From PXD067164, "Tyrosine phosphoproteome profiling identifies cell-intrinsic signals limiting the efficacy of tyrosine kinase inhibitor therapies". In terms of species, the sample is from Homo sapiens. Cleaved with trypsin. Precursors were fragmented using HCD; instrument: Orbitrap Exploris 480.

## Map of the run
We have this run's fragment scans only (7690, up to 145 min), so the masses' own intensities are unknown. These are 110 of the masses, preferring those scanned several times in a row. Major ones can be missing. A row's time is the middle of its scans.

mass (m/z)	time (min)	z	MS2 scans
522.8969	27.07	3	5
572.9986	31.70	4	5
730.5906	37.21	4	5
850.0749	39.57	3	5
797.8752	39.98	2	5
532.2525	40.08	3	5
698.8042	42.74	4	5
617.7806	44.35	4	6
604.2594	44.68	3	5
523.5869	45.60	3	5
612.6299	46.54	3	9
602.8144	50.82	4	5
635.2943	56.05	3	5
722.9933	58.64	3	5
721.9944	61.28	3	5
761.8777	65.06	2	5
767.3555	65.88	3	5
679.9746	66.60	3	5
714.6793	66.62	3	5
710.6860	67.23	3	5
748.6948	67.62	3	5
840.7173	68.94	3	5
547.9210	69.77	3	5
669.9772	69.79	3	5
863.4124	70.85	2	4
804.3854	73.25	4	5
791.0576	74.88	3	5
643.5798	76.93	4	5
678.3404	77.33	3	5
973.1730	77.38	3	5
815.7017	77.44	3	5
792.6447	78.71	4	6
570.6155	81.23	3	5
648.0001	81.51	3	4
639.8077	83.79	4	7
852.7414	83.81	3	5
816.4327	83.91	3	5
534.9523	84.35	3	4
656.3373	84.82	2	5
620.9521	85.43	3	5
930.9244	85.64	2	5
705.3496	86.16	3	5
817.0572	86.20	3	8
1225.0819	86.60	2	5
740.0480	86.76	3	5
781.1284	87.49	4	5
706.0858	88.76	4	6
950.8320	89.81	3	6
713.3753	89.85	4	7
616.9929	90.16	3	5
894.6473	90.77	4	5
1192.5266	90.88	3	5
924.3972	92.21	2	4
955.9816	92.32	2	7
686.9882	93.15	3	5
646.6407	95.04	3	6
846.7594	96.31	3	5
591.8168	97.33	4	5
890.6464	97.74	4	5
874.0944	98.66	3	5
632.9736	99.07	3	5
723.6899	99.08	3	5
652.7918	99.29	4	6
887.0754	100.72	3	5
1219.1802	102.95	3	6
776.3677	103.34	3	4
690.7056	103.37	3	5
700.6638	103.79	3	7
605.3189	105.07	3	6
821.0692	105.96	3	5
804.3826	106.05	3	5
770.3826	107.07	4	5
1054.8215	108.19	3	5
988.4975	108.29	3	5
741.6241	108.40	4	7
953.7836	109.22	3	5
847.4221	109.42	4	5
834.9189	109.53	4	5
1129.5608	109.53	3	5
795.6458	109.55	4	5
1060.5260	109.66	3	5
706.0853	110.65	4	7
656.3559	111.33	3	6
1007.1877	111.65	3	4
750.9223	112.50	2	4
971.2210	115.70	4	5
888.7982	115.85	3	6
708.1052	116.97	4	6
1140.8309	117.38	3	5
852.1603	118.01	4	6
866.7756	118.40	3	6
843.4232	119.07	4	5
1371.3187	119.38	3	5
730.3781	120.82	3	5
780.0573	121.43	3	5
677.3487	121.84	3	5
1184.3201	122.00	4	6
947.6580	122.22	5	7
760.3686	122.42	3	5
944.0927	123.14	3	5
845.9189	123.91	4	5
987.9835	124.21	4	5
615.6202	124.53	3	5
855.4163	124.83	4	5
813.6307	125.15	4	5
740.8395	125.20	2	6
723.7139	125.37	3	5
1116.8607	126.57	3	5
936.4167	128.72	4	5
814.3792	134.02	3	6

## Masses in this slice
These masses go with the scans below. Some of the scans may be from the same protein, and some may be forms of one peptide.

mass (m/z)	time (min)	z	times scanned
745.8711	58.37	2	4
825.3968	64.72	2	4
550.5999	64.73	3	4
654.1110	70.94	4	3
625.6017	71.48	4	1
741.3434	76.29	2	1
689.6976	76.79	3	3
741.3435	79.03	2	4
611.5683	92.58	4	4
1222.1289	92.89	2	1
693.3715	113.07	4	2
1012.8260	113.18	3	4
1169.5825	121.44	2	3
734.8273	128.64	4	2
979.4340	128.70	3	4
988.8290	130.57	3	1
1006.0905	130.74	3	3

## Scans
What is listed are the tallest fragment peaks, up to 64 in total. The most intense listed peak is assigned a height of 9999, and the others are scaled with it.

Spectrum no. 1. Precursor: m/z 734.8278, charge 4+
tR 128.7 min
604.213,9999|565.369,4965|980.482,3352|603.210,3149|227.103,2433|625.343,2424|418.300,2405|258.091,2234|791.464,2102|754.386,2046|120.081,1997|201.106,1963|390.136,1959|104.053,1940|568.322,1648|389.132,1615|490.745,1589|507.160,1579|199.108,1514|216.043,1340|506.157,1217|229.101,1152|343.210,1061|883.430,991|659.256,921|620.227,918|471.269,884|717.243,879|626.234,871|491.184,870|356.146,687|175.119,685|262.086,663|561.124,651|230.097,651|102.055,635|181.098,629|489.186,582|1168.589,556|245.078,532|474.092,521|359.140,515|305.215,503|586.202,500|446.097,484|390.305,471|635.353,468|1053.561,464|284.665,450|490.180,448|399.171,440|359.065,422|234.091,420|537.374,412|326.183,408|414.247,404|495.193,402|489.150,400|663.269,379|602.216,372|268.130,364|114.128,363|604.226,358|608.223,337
Explained peaks: 175.119 (y1), 343.210 (y3), 414.247 (y4), 471.269 (y5), 568.322 (y6), 284.665 (y6 2+), 625.343 (y7), 754.386 (y8), 883.430 (y9), 980.482 (y10), 490.745 (y10 2+), 418.300 (b1), 565.369 (b2), 791.464 (b4), 1053.561 (b6), 1168.589 (b7), 326.183 (y3-NH3), 390.305 (a1), 537.374 (a2), 356.146 (PEE internal), 446.097 (SDY(+79.97) internal), 474.092 (DY(+79.97)D internal), 561.124 (DSDY(+79.97) internal), 604.226 (PEFDD internal), 102.055 (imm(E)), 120.081 (imm(F)), 216.043 (imm(Y(ph))), 305.215 (intact tag)
Best hit: (+304.21)-LFPEFDDSDY(+79.97)DEVPEEGPGAPAR (prob. 90%); else (+304.21)-LFPEFDDS(+79.97)DYDEVPEEGPGAPAR (prob. 5%)
These differ only in where the modification sits.

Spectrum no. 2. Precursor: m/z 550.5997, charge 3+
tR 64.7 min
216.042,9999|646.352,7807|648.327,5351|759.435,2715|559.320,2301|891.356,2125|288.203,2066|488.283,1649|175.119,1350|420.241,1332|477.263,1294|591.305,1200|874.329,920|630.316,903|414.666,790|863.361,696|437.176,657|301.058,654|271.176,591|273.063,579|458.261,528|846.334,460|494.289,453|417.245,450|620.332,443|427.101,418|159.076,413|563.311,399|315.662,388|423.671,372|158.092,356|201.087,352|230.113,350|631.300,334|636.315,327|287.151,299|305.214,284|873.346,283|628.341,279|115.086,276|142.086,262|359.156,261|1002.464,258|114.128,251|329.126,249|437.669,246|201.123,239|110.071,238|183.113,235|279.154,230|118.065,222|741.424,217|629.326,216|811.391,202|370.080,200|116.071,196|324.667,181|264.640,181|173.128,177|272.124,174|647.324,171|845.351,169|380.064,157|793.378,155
Explained peaks: 175.119 (y1), 288.203 (y2), 417.245 (y3), 488.283 (y4), 559.320 (y5), 646.352 (y6), 759.435 (y7), 1002.464 (y8), 420.241 (b1), 477.263 (b2), 591.305 (b3), 648.327 (b4), 891.356 (b5), 158.092 (y1-NH3), 271.176 (y2-NH3), 628.341 (y6-H2O), 629.326 (y6-NH3), 741.424 (y7-H2O), 630.316 (b4-H2O), 631.300 (b4-NH3), 873.346 (b5-H2O), 874.329 (b5-NH3), 563.311 (a3), 620.332 (a4), 863.361 (a5), 159.076 (SA internal), 173.128 (IS-CO internal), 183.113 (IS-H2O internal), 201.087 (AE internal), 201.123 (IS internal), 230.113 (SAA internal), 272.124 (AAE internal), 273.063 (GY(+79.97)-CO internal), 301.058 (GY(+79.97) internal), 359.156 (SAAE internal), 216.042 (imm(Y(ph))), 305.214 (intact tag)
Best hit: (+304.21)-DGNGY(+79.97)ISAAELR (prob. 99%)

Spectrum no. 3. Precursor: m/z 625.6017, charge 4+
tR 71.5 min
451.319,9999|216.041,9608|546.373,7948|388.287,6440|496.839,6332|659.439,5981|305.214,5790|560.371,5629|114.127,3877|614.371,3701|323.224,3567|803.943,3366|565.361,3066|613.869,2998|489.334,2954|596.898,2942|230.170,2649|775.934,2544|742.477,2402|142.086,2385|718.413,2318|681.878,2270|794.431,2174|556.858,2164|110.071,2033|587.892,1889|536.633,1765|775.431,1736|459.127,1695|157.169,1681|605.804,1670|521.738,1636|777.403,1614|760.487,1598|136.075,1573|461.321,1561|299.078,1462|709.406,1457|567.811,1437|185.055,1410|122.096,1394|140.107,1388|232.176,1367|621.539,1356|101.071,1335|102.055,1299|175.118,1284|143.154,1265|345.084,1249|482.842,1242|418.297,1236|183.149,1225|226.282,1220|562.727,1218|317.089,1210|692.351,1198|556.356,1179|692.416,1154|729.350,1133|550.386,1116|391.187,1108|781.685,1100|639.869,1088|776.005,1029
Explained peaks: 451.319 (y1), 565.361 (y2), 794.431 (y4), 461.321 (b3 2+), 496.839 (b4 2+), 546.373 (b5 2+), 596.898 (b6 2+), 718.413 (b7 2+), 775.431 (b8 2+), 803.943 (b9 2+), 777.403 (y4-NH3), 587.892 (b6-H2O 2+), 709.406 (b7-H2O 2+), 459.127 (TY(+79.97)N internal), 136.075 (imm(Y)), 216.041 (imm(Y(ph))), 305.214 (intact tag), 775.934 (b8 2+ 13C)
Best hit: (+304.21)-K(+304.21)LAAVTY(+79.97)NGVDNNK(+304.21) (prob. 98%)

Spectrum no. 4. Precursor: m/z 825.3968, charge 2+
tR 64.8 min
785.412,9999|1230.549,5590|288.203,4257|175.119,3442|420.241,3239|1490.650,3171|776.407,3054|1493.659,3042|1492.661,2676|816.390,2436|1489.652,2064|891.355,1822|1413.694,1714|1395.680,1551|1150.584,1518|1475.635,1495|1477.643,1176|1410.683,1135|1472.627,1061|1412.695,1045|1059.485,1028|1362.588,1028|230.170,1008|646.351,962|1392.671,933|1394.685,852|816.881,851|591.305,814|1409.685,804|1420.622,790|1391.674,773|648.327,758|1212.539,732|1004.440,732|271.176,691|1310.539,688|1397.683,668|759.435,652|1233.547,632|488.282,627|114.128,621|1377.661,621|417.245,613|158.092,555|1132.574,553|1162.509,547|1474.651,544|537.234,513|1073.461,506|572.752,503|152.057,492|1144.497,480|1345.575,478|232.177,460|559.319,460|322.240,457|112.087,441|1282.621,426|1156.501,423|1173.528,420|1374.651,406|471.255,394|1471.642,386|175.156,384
The same neutral mass as scan 2, in a different charge state and at about the same time. The peaks in common include scan 2's b5, y1, y2, y3, y4, y5, y6 and y7.
Explained peaks: 175.119 (y1), 288.203 (y2), 417.245 (y3), 488.282 (y4), 559.319 (y5), 646.351 (y6), 759.435 (y7), 1059.485 (y9), 1173.528 (y10), 1230.549 (y11), 420.241 (b1), 591.305 (b3), 648.327 (b4), 891.355 (b5), 1004.440 (b6), 1162.509 (b8), 1233.547 (b9), 1362.588 (b10), 158.092 (y1-NH3), 271.176 (y2-NH3), 471.255 (y4-NH3), 1156.501 (y10-NH3), 1212.539 (y11-H2O), 1073.461 (b7-H2O), 1144.497 (b8-H2O), 776.407 (p-H3PO4 2+), 816.390 (p-H2O 2+), 816.881 (p-NH3 2+), 112.087 (imm(R-NH3))
Best hit: (+304.21)-DGNGY(+79.97)ISAAELR (prob. 99%)

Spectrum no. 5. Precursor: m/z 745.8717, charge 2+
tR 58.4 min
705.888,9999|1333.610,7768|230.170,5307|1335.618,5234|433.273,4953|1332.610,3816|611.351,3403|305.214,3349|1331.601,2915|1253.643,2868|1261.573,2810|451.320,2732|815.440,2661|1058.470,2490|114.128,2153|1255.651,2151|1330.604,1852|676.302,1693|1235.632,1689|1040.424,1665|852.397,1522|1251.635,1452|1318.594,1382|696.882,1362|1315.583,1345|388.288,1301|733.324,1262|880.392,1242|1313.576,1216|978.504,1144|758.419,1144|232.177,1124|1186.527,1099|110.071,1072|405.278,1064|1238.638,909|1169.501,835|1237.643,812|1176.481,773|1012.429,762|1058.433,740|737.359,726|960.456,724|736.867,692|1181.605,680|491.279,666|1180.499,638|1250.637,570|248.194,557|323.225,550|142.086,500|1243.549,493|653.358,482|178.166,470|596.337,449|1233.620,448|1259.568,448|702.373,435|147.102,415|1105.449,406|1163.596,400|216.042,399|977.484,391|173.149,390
Explained peaks: 815.440 (y6), 1058.470 (y7), 433.273 (b1), 676.302 (b2), 405.278 (a1), 696.882 (p-H3PO4 2+), 736.867 (p-H2O 2+), 737.359 (p-NH3 2+), 216.042 (imm(Y(ph))), 305.214 (intact tag)
Best hit: (+304.21)-QY(+79.97)NLQERR (prob. 65%)

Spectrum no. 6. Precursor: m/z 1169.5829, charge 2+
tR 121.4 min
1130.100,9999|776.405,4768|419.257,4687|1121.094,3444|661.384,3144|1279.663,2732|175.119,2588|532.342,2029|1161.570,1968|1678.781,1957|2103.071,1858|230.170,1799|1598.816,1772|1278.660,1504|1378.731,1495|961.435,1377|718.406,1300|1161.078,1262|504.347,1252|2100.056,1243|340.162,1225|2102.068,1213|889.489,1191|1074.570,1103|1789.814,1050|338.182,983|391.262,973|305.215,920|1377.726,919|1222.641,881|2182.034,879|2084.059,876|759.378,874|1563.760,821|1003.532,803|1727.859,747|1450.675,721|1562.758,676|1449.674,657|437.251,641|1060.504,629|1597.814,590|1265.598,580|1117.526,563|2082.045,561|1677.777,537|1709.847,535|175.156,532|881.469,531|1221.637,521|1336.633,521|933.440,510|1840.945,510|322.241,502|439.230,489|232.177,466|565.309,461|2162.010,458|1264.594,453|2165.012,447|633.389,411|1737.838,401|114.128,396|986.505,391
Explained peaks: 175.119 (y1), 338.182 (y2), 437.251 (y3), 565.309 (y4), 776.405 (y6), 889.489 (y7), 1003.532 (y8), 1074.570 (y9), 1221.637 (y10), 1278.660 (y11), 1377.726 (y12), 1677.777 (y14), 419.257 (b1), 532.342 (b2), 661.384 (b3), 718.406 (b4), 961.435 (b5), 1060.504 (b6), 1117.526 (b7), 1264.594 (b8), 1449.674 (b10), 1562.758 (b11), 759.378 (y6-NH3), 986.505 (y8-NH3), 391.262 (a1), 504.347 (a2), 633.389 (a3), 933.440 (a5), 1161.078 (p-NH3 2+), 340.162 (PNQ internal), 439.230 (NLPN internal), 305.215 (intact tag), 1161.570 (p-NH3 2+ 13C), 1265.598 (b8 13C), 1378.731 (y12 13C), 1450.675 (b10 13C), 1563.760 (b11 13C)
Best hit: (+304.21)-NLEGY(+79.97)VGFANLPNQVYR (prob. 99%)

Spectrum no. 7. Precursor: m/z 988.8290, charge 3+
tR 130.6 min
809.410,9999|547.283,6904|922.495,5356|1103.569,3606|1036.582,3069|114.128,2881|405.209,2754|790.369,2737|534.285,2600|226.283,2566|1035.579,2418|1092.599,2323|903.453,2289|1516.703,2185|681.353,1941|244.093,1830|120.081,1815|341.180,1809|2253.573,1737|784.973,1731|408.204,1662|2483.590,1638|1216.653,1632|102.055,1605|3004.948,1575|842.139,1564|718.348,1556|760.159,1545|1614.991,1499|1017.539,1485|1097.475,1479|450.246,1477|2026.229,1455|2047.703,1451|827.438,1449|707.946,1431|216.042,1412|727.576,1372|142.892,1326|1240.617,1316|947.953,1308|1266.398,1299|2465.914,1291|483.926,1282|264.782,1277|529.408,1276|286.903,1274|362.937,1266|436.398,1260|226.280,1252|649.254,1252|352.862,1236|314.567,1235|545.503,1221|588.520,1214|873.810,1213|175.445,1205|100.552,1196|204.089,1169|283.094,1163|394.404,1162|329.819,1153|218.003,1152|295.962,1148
Explained peaks: 547.283 (y5), 790.369 (y7), 903.453 (y8), 1103.569 (y10), 1216.653 (y11), 1516.703 (y13), 534.285 (b2), 681.353 (b3), 809.410 (b4), 922.495 (b5), 1035.579 (b6), 1092.599 (b7), 102.055 (imm(E)), 120.081 (imm(F)), 216.042 (imm(Y(ph))), 1036.582 (b6 13C)
Best hit: (+304.21)-NDFQLIGIQDGY(+79.97)LSLLQDSGEVR (prob. 99%)

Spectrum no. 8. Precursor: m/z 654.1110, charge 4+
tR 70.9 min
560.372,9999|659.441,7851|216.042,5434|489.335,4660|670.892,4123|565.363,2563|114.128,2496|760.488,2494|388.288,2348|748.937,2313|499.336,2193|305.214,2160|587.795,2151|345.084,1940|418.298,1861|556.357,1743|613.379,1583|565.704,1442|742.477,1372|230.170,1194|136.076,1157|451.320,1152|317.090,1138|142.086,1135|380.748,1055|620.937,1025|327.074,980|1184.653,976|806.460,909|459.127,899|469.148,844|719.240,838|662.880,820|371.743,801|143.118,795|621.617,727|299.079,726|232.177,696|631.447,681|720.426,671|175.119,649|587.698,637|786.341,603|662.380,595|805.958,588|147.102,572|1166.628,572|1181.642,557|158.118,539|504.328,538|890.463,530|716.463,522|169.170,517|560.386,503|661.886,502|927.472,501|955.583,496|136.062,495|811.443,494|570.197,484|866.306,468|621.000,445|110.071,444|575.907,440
Explained peaks: 451.320 (y1), 565.363 (y2), 499.336 (y3 2+), 556.357 (y4 2+), 613.379 (y5 2+), 670.892 (y6 2+), 720.426 (y7 2+), 748.937 (y8 2+), 805.958 (y9 2+), 927.472 (y10 2+), 418.298 (b1), 489.335 (b2), 560.372 (b3), 659.441 (b4), 760.488 (b5), 661.886 (y6-H2O 2+), 662.380 (y6-NH3 2+), 742.477 (b5-H2O), 631.447 (a4), 317.090 (TY(+79.97)-CO internal), 327.074 (TY(+79.97)-H2O internal), 345.084 (TY(+79.97) internal), 459.127 (TY(+79.97)N internal), 136.076 (imm(Y)), 216.042 (imm(Y(ph))), 305.214 (intact tag), 662.880 (y6-NH3 2+ 13C), 806.460 (y9 2+ 13C)
Best hit: (+304.21)-LAAVTY(+79.97)NGVDNNK(+304.21)NK(+304.21) (prob. 99%)

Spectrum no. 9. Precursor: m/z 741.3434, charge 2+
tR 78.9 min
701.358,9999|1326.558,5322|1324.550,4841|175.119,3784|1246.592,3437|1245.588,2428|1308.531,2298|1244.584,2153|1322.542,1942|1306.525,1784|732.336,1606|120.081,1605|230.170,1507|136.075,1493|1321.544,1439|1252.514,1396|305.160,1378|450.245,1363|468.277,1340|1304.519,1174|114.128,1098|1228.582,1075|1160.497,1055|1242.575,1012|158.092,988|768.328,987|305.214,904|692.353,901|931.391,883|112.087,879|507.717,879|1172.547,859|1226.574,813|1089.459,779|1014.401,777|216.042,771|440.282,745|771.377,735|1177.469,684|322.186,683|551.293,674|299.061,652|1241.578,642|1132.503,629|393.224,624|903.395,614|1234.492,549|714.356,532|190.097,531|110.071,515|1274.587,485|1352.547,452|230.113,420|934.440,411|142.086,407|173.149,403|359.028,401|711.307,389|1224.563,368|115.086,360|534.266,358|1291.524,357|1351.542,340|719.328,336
Explained peaks: 175.119 (y1), 322.186 (y2), 393.224 (y3), 450.245 (y4), 551.293 (y5), 714.356 (y6), 771.377 (y7), 1014.401 (y8), 468.277 (b1), 711.307 (b2), 768.328 (b3), 931.391 (b4), 1089.459 (b6), 1160.497 (b7), 158.092 (y1-NH3), 305.160 (y2-NH3), 534.266 (y5-NH3), 440.282 (a1), 903.395 (a4), 1132.503 (a7), 692.353 (p-H3PO4 2+), 732.336 (p-H2O 2+), 230.113 (TGA internal), 112.087 (imm(R-NH3)), 120.081 (imm(F)), 136.075 (imm(Y)), 216.042 (imm(Y(ph))), 305.214 (intact tag)
Best hit: (+304.21)-YY(+79.97)GYTGAFR (prob. 98%)

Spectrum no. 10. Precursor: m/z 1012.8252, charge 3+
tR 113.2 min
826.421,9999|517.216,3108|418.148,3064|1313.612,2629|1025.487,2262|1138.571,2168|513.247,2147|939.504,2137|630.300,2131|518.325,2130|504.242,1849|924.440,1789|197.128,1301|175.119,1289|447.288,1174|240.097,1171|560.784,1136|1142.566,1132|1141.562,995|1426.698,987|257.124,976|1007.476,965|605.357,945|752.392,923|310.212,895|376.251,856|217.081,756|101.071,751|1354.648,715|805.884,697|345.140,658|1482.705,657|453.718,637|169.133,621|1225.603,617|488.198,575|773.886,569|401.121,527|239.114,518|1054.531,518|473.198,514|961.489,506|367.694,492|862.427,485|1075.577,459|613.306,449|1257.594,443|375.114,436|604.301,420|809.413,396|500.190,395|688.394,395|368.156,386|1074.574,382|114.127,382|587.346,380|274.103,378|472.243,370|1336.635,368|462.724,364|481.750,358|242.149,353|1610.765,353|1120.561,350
Explained peaks: 175.119 (y1), 418.148 (y2), 517.216 (y3), 630.300 (y4), 826.421 (y6), 939.504 (y7), 1054.531 (y8), 1141.562 (y9), 1313.612 (y11), 1426.698 (y12), 376.251 (b1), 447.288 (b2), 518.325 (b3), 605.357 (b4), 752.392 (b5), 809.413 (b6), 924.440 (b7), 1025.487 (b8), 1138.571 (b9), 1225.603 (b10), 1354.648 (b11), 1482.705 (b12), 1610.765 (b13), 401.121 (y2-NH3), 500.190 (y3-NH3), 587.346 (b4-H2O), 688.394 (b5-CH4SO), 961.489 (b8-CH4SO), 1007.476 (b8-H2O), 1074.574 (b9-CH4SO), 1120.561 (b9-H2O), 1336.635 (b11-H2O), 169.133 (PV-CO internal), 197.128 (PV internal), 217.081 (DT internal), 242.149 (QL internal), 257.124 (QQ internal), 274.103 (GDT internal), 310.212 (IPV internal), 345.140 (SEQ internal), 375.114 (GDSD internal), 473.198 (SEQQ internal), 101.071 (imm(Q)), 1075.577 (b9-CH4SO 13C), 1142.566 (y9 13C)
Best hit: (+304.21)-AAASM(+15.99)GDTLSEQQLGDSDIPVIVY(+79.97)R (prob. 99%)

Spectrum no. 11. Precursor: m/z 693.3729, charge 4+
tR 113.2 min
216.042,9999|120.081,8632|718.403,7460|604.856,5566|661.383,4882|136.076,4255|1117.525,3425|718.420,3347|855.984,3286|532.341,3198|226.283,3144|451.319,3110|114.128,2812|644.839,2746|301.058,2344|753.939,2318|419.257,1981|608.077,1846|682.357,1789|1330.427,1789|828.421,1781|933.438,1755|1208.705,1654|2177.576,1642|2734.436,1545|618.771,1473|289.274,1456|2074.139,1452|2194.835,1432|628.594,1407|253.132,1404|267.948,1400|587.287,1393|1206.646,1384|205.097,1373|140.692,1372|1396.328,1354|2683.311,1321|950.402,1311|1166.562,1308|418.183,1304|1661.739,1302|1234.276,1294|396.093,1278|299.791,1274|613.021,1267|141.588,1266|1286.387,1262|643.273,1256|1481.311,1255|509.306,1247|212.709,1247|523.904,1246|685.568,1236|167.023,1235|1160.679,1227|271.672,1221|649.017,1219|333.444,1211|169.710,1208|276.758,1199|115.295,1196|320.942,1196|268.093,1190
Compared with scan 6, the neutral mass is about 432.31 Da heavier. The peaks in common include scan 6's b1, b2, b3, b4 and b7. Moved by the same mass: that scan's y6 to 1208.705 (y7 here).
Explained peaks: 451.319 (y1), 1208.705 (y7), 604.856 (y7 2+), 718.420 (y9 2+), 753.939 (y10 2+), 855.984 (y12 2+), 419.257 (b1), 532.341 (b2), 661.383 (b3), 718.403 (b4), 1117.525 (b7), 120.081 (imm(F)), 136.076 (imm(Y)), 216.042 (imm(Y(ph)))
Best hit: (+304.21)-NLEGY(+79.97)VGFANLPNQVYRK(+304.21) (prob. 99%)

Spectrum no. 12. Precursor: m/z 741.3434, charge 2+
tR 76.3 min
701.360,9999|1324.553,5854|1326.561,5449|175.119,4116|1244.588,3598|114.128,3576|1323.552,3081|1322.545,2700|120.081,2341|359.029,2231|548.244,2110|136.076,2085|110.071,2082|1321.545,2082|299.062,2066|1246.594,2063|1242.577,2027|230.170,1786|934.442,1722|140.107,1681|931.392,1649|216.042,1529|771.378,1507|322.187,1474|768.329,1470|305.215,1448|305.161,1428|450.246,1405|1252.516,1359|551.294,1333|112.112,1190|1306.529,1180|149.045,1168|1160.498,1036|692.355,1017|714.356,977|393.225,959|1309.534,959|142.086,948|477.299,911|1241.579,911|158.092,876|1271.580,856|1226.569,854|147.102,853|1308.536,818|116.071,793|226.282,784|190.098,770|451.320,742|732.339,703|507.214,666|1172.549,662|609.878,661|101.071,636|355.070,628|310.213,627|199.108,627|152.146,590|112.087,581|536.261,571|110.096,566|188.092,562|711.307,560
The same precursor as scan 9, but 3 min earlier. A modification may sit on another residue here, which would move the fragments between the two sites. Shared peaks include scan 9's b7, y1, y2, y3, y4, y5, y6 and y7.
Explained peaks: 175.119 (y1), 322.187 (y2), 393.225 (y3), 450.246 (y4), 551.294 (y5), 714.356 (y6), 771.378 (y7), 934.442 (y8), 548.244 (b1), 711.307 (b2), 768.329 (b3), 931.392 (b4), 1160.498 (b7), 158.092 (y1-NH3), 305.161 (y2-NH3), 692.355 (p-H3PO4 2+), 732.339 (p-H2O 2+), 112.087 (imm(R-NH3)), 120.081 (imm(F)), 136.076 (imm(Y)), 216.042 (imm(Y(ph))), 305.215 (intact tag)
Best hit: (+304.21)-Y(+79.97)YGYTGAFR (prob. 99%)

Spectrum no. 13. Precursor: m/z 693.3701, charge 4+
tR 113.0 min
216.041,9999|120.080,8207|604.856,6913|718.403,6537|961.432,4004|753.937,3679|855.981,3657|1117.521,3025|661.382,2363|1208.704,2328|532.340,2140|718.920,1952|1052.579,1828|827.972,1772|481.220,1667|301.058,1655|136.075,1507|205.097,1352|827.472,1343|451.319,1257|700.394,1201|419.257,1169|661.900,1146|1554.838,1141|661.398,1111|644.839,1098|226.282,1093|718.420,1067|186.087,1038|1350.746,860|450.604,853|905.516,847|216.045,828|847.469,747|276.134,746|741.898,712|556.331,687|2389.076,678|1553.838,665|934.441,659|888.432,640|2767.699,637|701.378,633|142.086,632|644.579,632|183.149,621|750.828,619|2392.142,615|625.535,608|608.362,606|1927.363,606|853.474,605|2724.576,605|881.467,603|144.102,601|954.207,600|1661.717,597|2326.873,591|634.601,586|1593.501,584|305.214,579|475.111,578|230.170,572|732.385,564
Same precursor as scan 11 and at about the same time. Recurring here: scan 11's b4, b7, y1, y7, y7 2+, y9 2+, y10 2+ and y12 2+.
Explained peaks: 451.319 (y1), 556.331 (y6 2+), 1208.704 (y7), 604.856 (y7 2+), 661.398 (y8 2+), 718.420 (y9 2+), 753.937 (y10 2+), 827.472 (y11 2+), 855.981 (y12 2+), 905.516 (y13 2+), 419.257 (b1), 532.340 (b2), 661.382 (b3), 718.403 (b4), 961.432 (b5), 1117.521 (b7), 847.469 (y12-NH3 2+), 700.394 (b4-H2O), 701.378 (b4-NH3), 186.087 (AN internal), 205.097 (GF internal), 276.134 (GFA internal), 301.058 (GY(+79.97) internal), 120.080 (imm(F)), 136.075 (imm(Y)), 216.041 (imm(Y(ph))), 305.214 (intact tag), 661.900 (y8 2+ 13C), 827.972 (y11 2+ 13C)
Best hit: (+304.21)-NLEGY(+79.97)VGFANLPNQVYRK(+304.21) (prob. 99%)

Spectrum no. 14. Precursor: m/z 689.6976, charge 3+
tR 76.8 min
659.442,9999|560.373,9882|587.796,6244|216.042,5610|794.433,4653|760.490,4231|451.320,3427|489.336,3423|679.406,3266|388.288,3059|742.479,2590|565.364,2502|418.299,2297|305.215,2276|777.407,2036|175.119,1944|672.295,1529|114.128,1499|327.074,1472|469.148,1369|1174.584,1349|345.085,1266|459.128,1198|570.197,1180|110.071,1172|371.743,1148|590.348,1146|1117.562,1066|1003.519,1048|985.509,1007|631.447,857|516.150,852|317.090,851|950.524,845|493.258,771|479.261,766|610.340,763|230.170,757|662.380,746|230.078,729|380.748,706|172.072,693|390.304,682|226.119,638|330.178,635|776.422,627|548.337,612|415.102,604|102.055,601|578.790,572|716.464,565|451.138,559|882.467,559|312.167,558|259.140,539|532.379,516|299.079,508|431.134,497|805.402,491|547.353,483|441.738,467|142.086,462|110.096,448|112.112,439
Relative to scan 3, the neutral mass is about 432.31 Da lighter. Shared peaks include that scan's y1, y2 and y4.
Explained peaks: 451.320 (y1), 565.364 (y2), 679.406 (y3), 794.433 (y4), 950.524 (y6), 418.299 (b1), 489.336 (b2), 560.373 (b3), 659.442 (b4), 760.490 (b5), 1003.519 (b6), 1117.562 (b7), 1174.584 (b8), 547.353 (y2-H2O), 548.337 (y2-NH3), 662.380 (y3-NH3), 776.422 (y4-H2O), 777.407 (y4-NH3), 742.479 (b5-H2O), 985.509 (b6-H2O), 390.304 (a1), 532.379 (a3), 631.447 (a4), 172.072 (NG internal), 230.078 (DN internal), 317.090 (TY(+79.97)-CO internal), 327.074 (TY(+79.97)-H2O internal), 345.085 (TY(+79.97) internal), 415.102 (Y(+79.97)NG internal), 459.128 (TY(+79.97)N internal), 516.150 (TY(+79.97)NG internal), 216.042 (imm(Y(ph))), 305.215 (intact tag)
Best hit: (+304.21)-LAAVTY(+79.97)NGVDNNK(+304.21) (prob. 99%)

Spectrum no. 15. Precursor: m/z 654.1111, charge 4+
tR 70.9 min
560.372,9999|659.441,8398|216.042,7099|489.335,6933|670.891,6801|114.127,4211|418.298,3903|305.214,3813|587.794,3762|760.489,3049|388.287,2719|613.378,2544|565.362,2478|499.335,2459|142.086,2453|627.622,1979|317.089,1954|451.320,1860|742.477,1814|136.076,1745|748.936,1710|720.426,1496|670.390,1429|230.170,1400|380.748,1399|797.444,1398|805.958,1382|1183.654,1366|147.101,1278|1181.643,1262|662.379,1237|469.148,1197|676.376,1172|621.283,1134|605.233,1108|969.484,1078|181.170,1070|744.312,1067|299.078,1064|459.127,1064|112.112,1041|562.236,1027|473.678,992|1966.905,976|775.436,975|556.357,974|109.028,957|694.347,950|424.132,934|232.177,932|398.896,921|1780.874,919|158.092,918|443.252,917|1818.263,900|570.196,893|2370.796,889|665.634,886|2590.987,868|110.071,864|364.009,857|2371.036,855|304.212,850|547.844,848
Same precursor as scan 8 and at about the same time. Recurring here: scan 8's y2, y3 2+, y4 2+, y5 2+, y6 2+, y7 2+, y8 2+ and y9 2+.
Explained peaks: 451.320 (y1), 565.362 (y2), 499.335 (y3 2+), 556.357 (y4 2+), 613.378 (y5 2+), 670.891 (y6 2+), 720.426 (y7 2+), 748.936 (y8 2+), 805.958 (y9 2+), 418.298 (b1), 489.335 (b2), 560.372 (b3), 659.441 (b4), 760.489 (b5), 547.844 (y4-NH3 2+), 662.379 (y6-NH3 2+), 797.444 (y9-NH3 2+), 969.484 (y11-NH3 2+), 742.477 (b5-H2O), 459.127 (TY(+79.97)N internal), 775.436 (NNK(+304.21)N internal), 136.076 (imm(Y)), 216.042 (imm(Y(ph))), 305.214 (intact tag)
Best hit: (+304.21)-LAAVTY(+79.97)NGVDNNK(+304.21)NK(+304.21) (prob. 99%)

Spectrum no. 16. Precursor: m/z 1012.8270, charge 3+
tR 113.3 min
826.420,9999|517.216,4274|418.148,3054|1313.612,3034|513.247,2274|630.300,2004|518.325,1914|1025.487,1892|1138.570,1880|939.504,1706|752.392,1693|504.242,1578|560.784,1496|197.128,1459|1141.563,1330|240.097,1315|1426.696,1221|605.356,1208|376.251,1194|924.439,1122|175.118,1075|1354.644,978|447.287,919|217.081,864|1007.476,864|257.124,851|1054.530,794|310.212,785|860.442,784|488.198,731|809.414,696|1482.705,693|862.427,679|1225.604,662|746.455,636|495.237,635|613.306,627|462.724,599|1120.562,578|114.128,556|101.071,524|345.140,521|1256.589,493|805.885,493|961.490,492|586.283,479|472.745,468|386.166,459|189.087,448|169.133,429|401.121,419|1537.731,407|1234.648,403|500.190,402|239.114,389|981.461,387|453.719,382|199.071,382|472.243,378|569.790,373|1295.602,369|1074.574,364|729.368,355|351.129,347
The same precursor as scan 10 and at about the same time. The peaks in common include scan 10's y3, y4, y6, y7, y8, y9, y11 and y12.
Explained peaks: 175.118 (y1), 418.148 (y2), 517.216 (y3), 630.300 (y4), 729.368 (y5), 826.420 (y6), 939.504 (y7), 1054.530 (y8), 1141.563 (y9), 1256.589 (y10), 1313.612 (y11), 1426.696 (y12), 376.251 (b1), 447.287 (b2), 518.325 (b3), 605.356 (b4), 752.392 (b5), 809.414 (b6), 924.439 (b7), 1025.487 (b8), 1138.570 (b9), 1225.604 (b10), 1354.644 (b11), 1482.705 (b12), 401.121 (y2-NH3), 500.190 (y3-NH3), 1537.731 (y13-NH3), 860.442 (b7-CH4SO), 961.490 (b8-CH4SO), 1007.476 (b8-H2O), 1074.574 (b9-CH4SO), 1120.562 (b9-H2O), 169.133 (PV-CO internal), 189.087 (DT-CO internal), 197.128 (PV internal), 199.071 (DT-H2O internal), 217.081 (DT internal), 257.124 (QQ internal), 310.212 (IPV internal), 345.140 (SEQ internal), 386.166 (EQQ internal), 101.071 (imm(Q))
Best hit: (+304.21)-AAASM(+15.99)GDTLSEQQLGDSDIPVIVY(+79.97)R (prob. 99%)

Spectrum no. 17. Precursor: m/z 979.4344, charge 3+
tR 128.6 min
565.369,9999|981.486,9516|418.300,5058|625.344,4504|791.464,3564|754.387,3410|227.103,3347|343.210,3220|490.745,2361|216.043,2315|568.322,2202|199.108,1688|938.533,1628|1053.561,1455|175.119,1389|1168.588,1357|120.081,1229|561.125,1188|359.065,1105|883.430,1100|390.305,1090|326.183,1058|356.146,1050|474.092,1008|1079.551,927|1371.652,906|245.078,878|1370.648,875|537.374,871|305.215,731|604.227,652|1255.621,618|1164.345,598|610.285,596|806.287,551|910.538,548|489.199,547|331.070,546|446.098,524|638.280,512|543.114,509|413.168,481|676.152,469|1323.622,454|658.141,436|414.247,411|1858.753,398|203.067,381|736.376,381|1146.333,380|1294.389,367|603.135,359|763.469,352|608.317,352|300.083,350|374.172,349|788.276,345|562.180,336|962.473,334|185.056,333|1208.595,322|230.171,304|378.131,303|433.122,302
The same neutral mass as scan 1, in a different charge state and at about the same time. Shared peaks include scan 1's y1, y3, y4, y6, y7, y8, y9 and y10 2+.
Explained peaks: 175.119 (y1), 343.210 (y3), 414.247 (y4), 568.322 (y6), 625.344 (y7), 754.387 (y8), 883.430 (y9), 490.745 (y10 2+), 1079.551 (y11), 1208.595 (y12), 1323.622 (y13), 418.300 (b1), 565.369 (b2), 791.464 (b4), 938.533 (b5), 1053.561 (b6), 1168.588 (b7), 1255.621 (b8), 1370.648 (b9), 326.183 (y3-NH3), 608.317 (y7-NH3), 736.376 (y8-H2O), 962.473 (y10-H2O), 390.305 (a1), 537.374 (a2), 763.469 (a4), 910.538 (a5), 185.056 (DS-H2O internal), 199.108 (PE-CO internal), 203.067 (DS internal), 227.103 (PE internal), 245.078 (DE internal), 331.070 (DY(+79.97)-CO internal), 356.146 (PEE internal), 359.065 (DY(+79.97) internal), 374.172 (FPE internal), 378.131 (FDD internal), 413.168 (PEEG internal), 433.122 (DDSD internal), 446.098 (SDY(+79.97) internal), 474.092 (DY(+79.97)D internal), 489.199 (PEFD internal), 561.125 (DSDY(+79.97) internal), 603.135 (DY(+79.97)DE internal), 604.227 (PEFDD internal), 120.081 (imm(F)), 216.043 (imm(Y(ph))), 305.215 (intact tag), 1371.652 (b9 13C)
Best hit: (+304.21)-LFPEFDDSDY(+79.97)DEVPEEGPGAPAR (prob. 99%)

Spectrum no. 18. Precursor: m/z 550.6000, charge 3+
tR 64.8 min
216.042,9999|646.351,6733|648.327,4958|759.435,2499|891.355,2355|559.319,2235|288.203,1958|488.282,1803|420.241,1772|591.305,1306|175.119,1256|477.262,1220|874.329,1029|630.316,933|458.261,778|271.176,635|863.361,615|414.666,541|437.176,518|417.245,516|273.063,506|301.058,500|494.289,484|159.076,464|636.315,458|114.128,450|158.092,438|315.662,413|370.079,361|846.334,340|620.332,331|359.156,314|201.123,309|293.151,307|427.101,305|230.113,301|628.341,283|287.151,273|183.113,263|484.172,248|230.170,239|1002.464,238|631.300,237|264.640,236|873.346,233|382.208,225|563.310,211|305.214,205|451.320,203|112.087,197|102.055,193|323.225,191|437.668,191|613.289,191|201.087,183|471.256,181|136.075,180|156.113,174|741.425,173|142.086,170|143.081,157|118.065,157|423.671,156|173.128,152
Same neutral mass as scan 4, at another charge and at about the same time. Recurring here: scan 4's b5, y1, y2, y3, y4, y5, y6 and y7.
Explained peaks: 175.119 (y1), 288.203 (y2), 417.245 (y3), 488.282 (y4), 559.319 (y5), 646.351 (y6), 759.435 (y7), 1002.464 (y8), 420.241 (b1), 477.262 (b2), 591.305 (b3), 648.327 (b4), 891.355 (b5), 158.092 (y1-NH3), 271.176 (y2-NH3), 471.256 (y4-NH3), 628.341 (y6-H2O), 741.425 (y7-H2O), 630.316 (b4-H2O), 631.300 (b4-NH3), 873.346 (b5-H2O), 874.329 (b5-NH3), 563.310 (a3), 620.332 (a4), 863.361 (a5), 143.081 (AA internal), 159.076 (SA internal), 173.128 (IS-CO internal), 183.113 (IS-H2O internal), 201.087 (AE internal), 201.123 (IS internal), 230.113 (SAA internal), 273.063 (GY(+79.97)-CO internal), 301.058 (GY(+79.97) internal), 359.156 (SAAE internal), 102.055 (imm(E)), 112.087 (imm(R-NH3)), 136.075 (imm(Y)), 216.042 (imm(Y(ph))), 305.214 (intact tag)
Best hit: (+304.21)-DGNGY(+79.97)ISAAELR (prob. 99%)

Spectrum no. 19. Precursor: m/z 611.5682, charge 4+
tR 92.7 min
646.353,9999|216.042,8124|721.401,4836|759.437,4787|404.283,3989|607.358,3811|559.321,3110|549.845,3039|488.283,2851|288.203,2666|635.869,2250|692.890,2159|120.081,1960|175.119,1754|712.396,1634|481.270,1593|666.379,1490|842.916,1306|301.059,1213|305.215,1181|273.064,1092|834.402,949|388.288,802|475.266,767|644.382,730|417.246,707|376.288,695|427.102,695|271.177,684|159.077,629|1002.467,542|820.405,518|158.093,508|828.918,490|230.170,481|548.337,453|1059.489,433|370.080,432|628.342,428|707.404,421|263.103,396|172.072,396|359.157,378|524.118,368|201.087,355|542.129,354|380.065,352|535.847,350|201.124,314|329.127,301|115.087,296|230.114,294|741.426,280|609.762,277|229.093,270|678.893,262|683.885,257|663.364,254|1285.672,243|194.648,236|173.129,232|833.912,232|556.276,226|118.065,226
Compared with scan 4, the neutral mass is about 793.46 Da heavier. Shared peaks include scan 4's y1, y2, y3, y4, y5, y6, y7 and y9.
Explained peaks: 175.119 (y1), 288.203 (y2), 417.246 (y3), 488.283 (y4), 559.321 (y5), 646.353 (y6), 759.437 (y7), 1002.467 (y8), 1059.489 (y9), 404.283 (b1), 666.379 (b3), 549.845 (b4 2+), 607.358 (b5 2+), 635.869 (b6 2+), 692.890 (b7 2+), 721.401 (b8 2+), 842.916 (b9 2+), 158.093 (y1-NH3), 271.177 (y2-NH3), 628.342 (y6-H2O), 741.426 (y7-H2O), 683.885 (b7-H2O 2+), 712.396 (b8-H2O 2+), 833.912 (b9-H2O 2+), 834.402 (b9-NH3 2+), 376.288 (a1), 159.077 (SA internal), 172.072 (GN internal), 173.129 (IS-CO internal), 201.087 (AE internal), 201.124 (IS internal), 229.093 (GNG internal), 230.114 (SAA internal), 263.103 (FD internal), 273.064 (GY(+79.97)-CO internal), 301.059 (GY(+79.97) internal), 359.157 (SAAE internal), 548.337 (DK(+304.21) internal), 663.364 (DK(+304.21)D internal), 120.081 (imm(F)), 216.042 (imm(Y(ph))), 305.215 (intact tag)
Best hit: (+304.21)-VFDK(+304.21)DGNGY(+79.97)ISAAELR (prob. 99%)

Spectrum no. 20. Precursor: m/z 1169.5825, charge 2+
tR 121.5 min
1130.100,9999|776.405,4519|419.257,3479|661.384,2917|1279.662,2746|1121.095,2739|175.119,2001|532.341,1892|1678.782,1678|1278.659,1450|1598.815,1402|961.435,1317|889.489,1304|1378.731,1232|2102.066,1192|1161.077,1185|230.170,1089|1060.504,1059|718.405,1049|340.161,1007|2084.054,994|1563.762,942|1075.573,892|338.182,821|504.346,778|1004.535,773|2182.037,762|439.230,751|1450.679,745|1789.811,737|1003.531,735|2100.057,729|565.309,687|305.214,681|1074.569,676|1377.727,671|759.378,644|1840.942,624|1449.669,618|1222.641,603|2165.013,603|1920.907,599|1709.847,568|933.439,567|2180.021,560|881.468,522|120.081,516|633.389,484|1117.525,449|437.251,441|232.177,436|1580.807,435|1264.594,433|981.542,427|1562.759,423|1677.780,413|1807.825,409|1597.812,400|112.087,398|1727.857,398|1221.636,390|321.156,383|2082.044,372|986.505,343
Same precursor as scan 6 and at about the same time. Shared peaks include scan 6's y6, y7, y8, y9, y10, y11, y12 and y14.
Explained peaks: 175.119 (y1), 338.182 (y2), 437.251 (y3), 565.309 (y4), 776.405 (y6), 889.489 (y7), 1003.531 (y8), 1074.569 (y9), 1221.636 (y10), 1278.659 (y11), 1377.727 (y12), 1677.780 (y14), 419.257 (b1), 532.341 (b2), 661.384 (b3), 718.405 (b4), 961.435 (b5), 1060.504 (b6), 1117.525 (b7), 1264.594 (b8), 1449.669 (b10), 1562.759 (b11), 321.156 (y2-NH3), 759.378 (y6-NH3), 986.505 (y8-NH3), 504.346 (a2), 633.389 (a3), 933.439 (a5), 1161.077 (p-NH3 2+), 340.161 (PNQ internal), 439.230 (NLPN internal), 112.087 (imm(R-NH3)), 120.081 (imm(F)), 305.214 (intact tag), 1004.535 (y8 13C), 1075.573 (y9 13C), 1450.679 (b10 13C)
Best hit: (+304.21)-NLEGY(+79.97)VGFANLPNQVYR (prob. 99%)

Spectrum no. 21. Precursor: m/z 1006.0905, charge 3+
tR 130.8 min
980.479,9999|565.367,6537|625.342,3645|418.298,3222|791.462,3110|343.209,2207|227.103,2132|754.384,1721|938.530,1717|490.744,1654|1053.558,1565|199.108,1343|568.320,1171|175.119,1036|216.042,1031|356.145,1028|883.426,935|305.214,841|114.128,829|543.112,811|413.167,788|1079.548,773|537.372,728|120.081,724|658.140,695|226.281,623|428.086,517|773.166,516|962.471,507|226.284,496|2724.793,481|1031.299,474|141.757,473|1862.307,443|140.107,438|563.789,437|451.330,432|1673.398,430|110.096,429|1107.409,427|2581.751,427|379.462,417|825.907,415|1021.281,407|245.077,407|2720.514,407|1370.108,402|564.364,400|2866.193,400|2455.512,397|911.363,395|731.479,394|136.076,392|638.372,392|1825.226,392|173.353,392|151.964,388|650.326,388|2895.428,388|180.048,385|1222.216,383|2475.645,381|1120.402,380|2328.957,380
Relative to scan 1, the neutral mass is about 79.97 Da heavier. Shared peaks include scan 1's y1, y3, y6, y7, y8, y9, y10 and y10 2+.
Explained peaks: 175.119 (y1), 343.209 (y3), 568.320 (y6), 625.342 (y7), 754.384 (y8), 883.426 (y9), 980.479 (y10), 490.744 (y10 2+), 1079.548 (y11), 418.298 (b1), 565.367 (b2), 791.462 (b4), 938.530 (b5), 1053.558 (b6), 962.471 (y10-H2O), 537.372 (a2), 199.108 (PE-CO internal), 227.103 (PE internal), 245.077 (DE internal), 356.145 (PEE internal), 413.167 (PEEG internal), 120.081 (imm(F)), 136.076 (imm(Y)), 216.042 (imm(Y(ph))), 305.214 (intact tag)
Best hit: (+304.21)-LFPEFDDS(+79.97)DY(+79.97)DEVPEEGPGAPAR (prob. 99%)

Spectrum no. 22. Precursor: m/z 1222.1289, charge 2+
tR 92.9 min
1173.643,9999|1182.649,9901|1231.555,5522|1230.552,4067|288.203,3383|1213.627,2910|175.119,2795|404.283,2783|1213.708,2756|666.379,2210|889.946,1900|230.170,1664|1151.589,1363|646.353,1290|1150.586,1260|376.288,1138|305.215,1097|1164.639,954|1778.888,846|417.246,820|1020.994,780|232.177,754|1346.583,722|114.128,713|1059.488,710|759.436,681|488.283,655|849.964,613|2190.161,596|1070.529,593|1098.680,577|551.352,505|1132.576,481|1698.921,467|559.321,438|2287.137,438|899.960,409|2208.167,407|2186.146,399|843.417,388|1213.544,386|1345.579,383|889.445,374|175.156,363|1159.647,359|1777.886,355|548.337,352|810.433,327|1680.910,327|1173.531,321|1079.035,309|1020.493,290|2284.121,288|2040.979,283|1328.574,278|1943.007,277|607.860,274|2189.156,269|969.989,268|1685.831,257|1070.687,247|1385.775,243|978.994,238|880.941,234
Same neutral mass as scan 19, in a different charge state and at about the same time. The peaks in common include that scan's y1, y2, y3, y4, y5, y6, y7 and y9.
Explained peaks: 175.119 (y1), 288.203 (y2), 417.246 (y3), 488.283 (y4), 559.321 (y5), 646.353 (y6), 759.436 (y7), 1059.488 (y9), 1173.531 (y10), 1230.552 (y11), 1345.579 (y12), 1777.886 (y13), 889.445 (y13 2+), 1020.493 (y15 2+), 404.283 (b1), 551.352 (b2), 666.379 (b3), 1098.680 (b4), 1213.708 (b5), 376.288 (a1), 1070.687 (a4), 1213.627 (p-NH3 2+), 810.433 (FDK(+304.21)D internal), 305.215 (intact tag), 1231.555 (y11 13C)
Best hit: (+304.21)-VFDK(+304.21)DGNGY(+79.97)ISAAELR (prob. 99%)

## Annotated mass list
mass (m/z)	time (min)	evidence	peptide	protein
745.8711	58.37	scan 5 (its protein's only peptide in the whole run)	(+304.21)-QY(+79.97)NLQERR (uncertain)	MYH16, if the peptide is right (rests on one peptide)
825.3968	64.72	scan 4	(+304.21)-DGNGY(+79.97)ISAAELR	CALM1
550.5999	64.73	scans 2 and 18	(+304.21)-DGNGY(+79.97)ISAAELR	CALM1
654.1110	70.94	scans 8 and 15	(+304.21)-LAAVTY(+79.97)NGVDNNK(+304.21)NK(+304.21)	SEPTIN7
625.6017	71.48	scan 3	(+304.21)-K(+304.21)LAAVTY(+79.97)NGVDNNK(+304.21)	SEPTIN7
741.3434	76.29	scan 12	(+304.21)-Y(+79.97)YGYTGAFR	LTF (or a close relative)
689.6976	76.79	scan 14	(+304.21)-LAAVTY(+79.97)NGVDNNK(+304.21)	SEPTIN7
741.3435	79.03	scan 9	(+304.21)-YY(+79.97)GYTGAFR	LTF (or a close relative)
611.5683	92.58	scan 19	(+304.21)-VFDK(+304.21)DGNGY(+79.97)ISAAELR	CALM1
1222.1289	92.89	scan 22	(+304.21)-VFDK(+304.21)DGNGY(+79.97)ISAAELR	CALM1
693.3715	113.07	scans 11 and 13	(+304.21)-NLEGY(+79.97)VGFANLPNQVYRK(+304.21)	SEPTIN7
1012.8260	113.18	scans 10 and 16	(+304.21)-AAASM(+15.99)GDTLSEQQLGDSDIPVIVY(+79.97)R	ARAP1
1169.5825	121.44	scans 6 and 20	(+304.21)-NLEGY(+79.97)VGFANLPNQVYR	SEPTIN7
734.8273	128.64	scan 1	(+304.21)-LFPEFDDSDY(+79.97)DEVPEEGPGAPAR (site uncertain)	ARAP1
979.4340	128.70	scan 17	(+304.21)-LFPEFDDSDY(+79.97)DEVPEEGPGAPAR	ARAP1
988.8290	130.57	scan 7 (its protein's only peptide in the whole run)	(+304.21)-NDFQLIGIQDGY(+79.97)LSLLQDSGEVR	EIF5A (rests on one peptide)
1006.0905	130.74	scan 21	(+304.21)-LFPEFDDS(+79.97)DY(+79.97)DEVPEEGPGAPAR	ARAP1

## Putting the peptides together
- Scans 1, 10, 16, 17 and 21: 2 peptides of Arf-GAP with Rho-GAP domain, ANK repeat and PH domain-containing protein 1 (ARAP1, Q96P48). These scans cover residues 222-244 and 952-976 of its 1450 residues.
- Scans 2, 4, 18, 19 and 22: 2 peptides of Calmodulin-1 (CALM1, P0DP23). These scans cover residues 92-107 of its 149 residues.
- Scans 3, 6, 8, 11, 13, 14, 15 and 20: 5 peptides of Septin-7 (SEPTIN7, Q16181). These scans cover residues 26-43 and 313-328 of its 437 residues.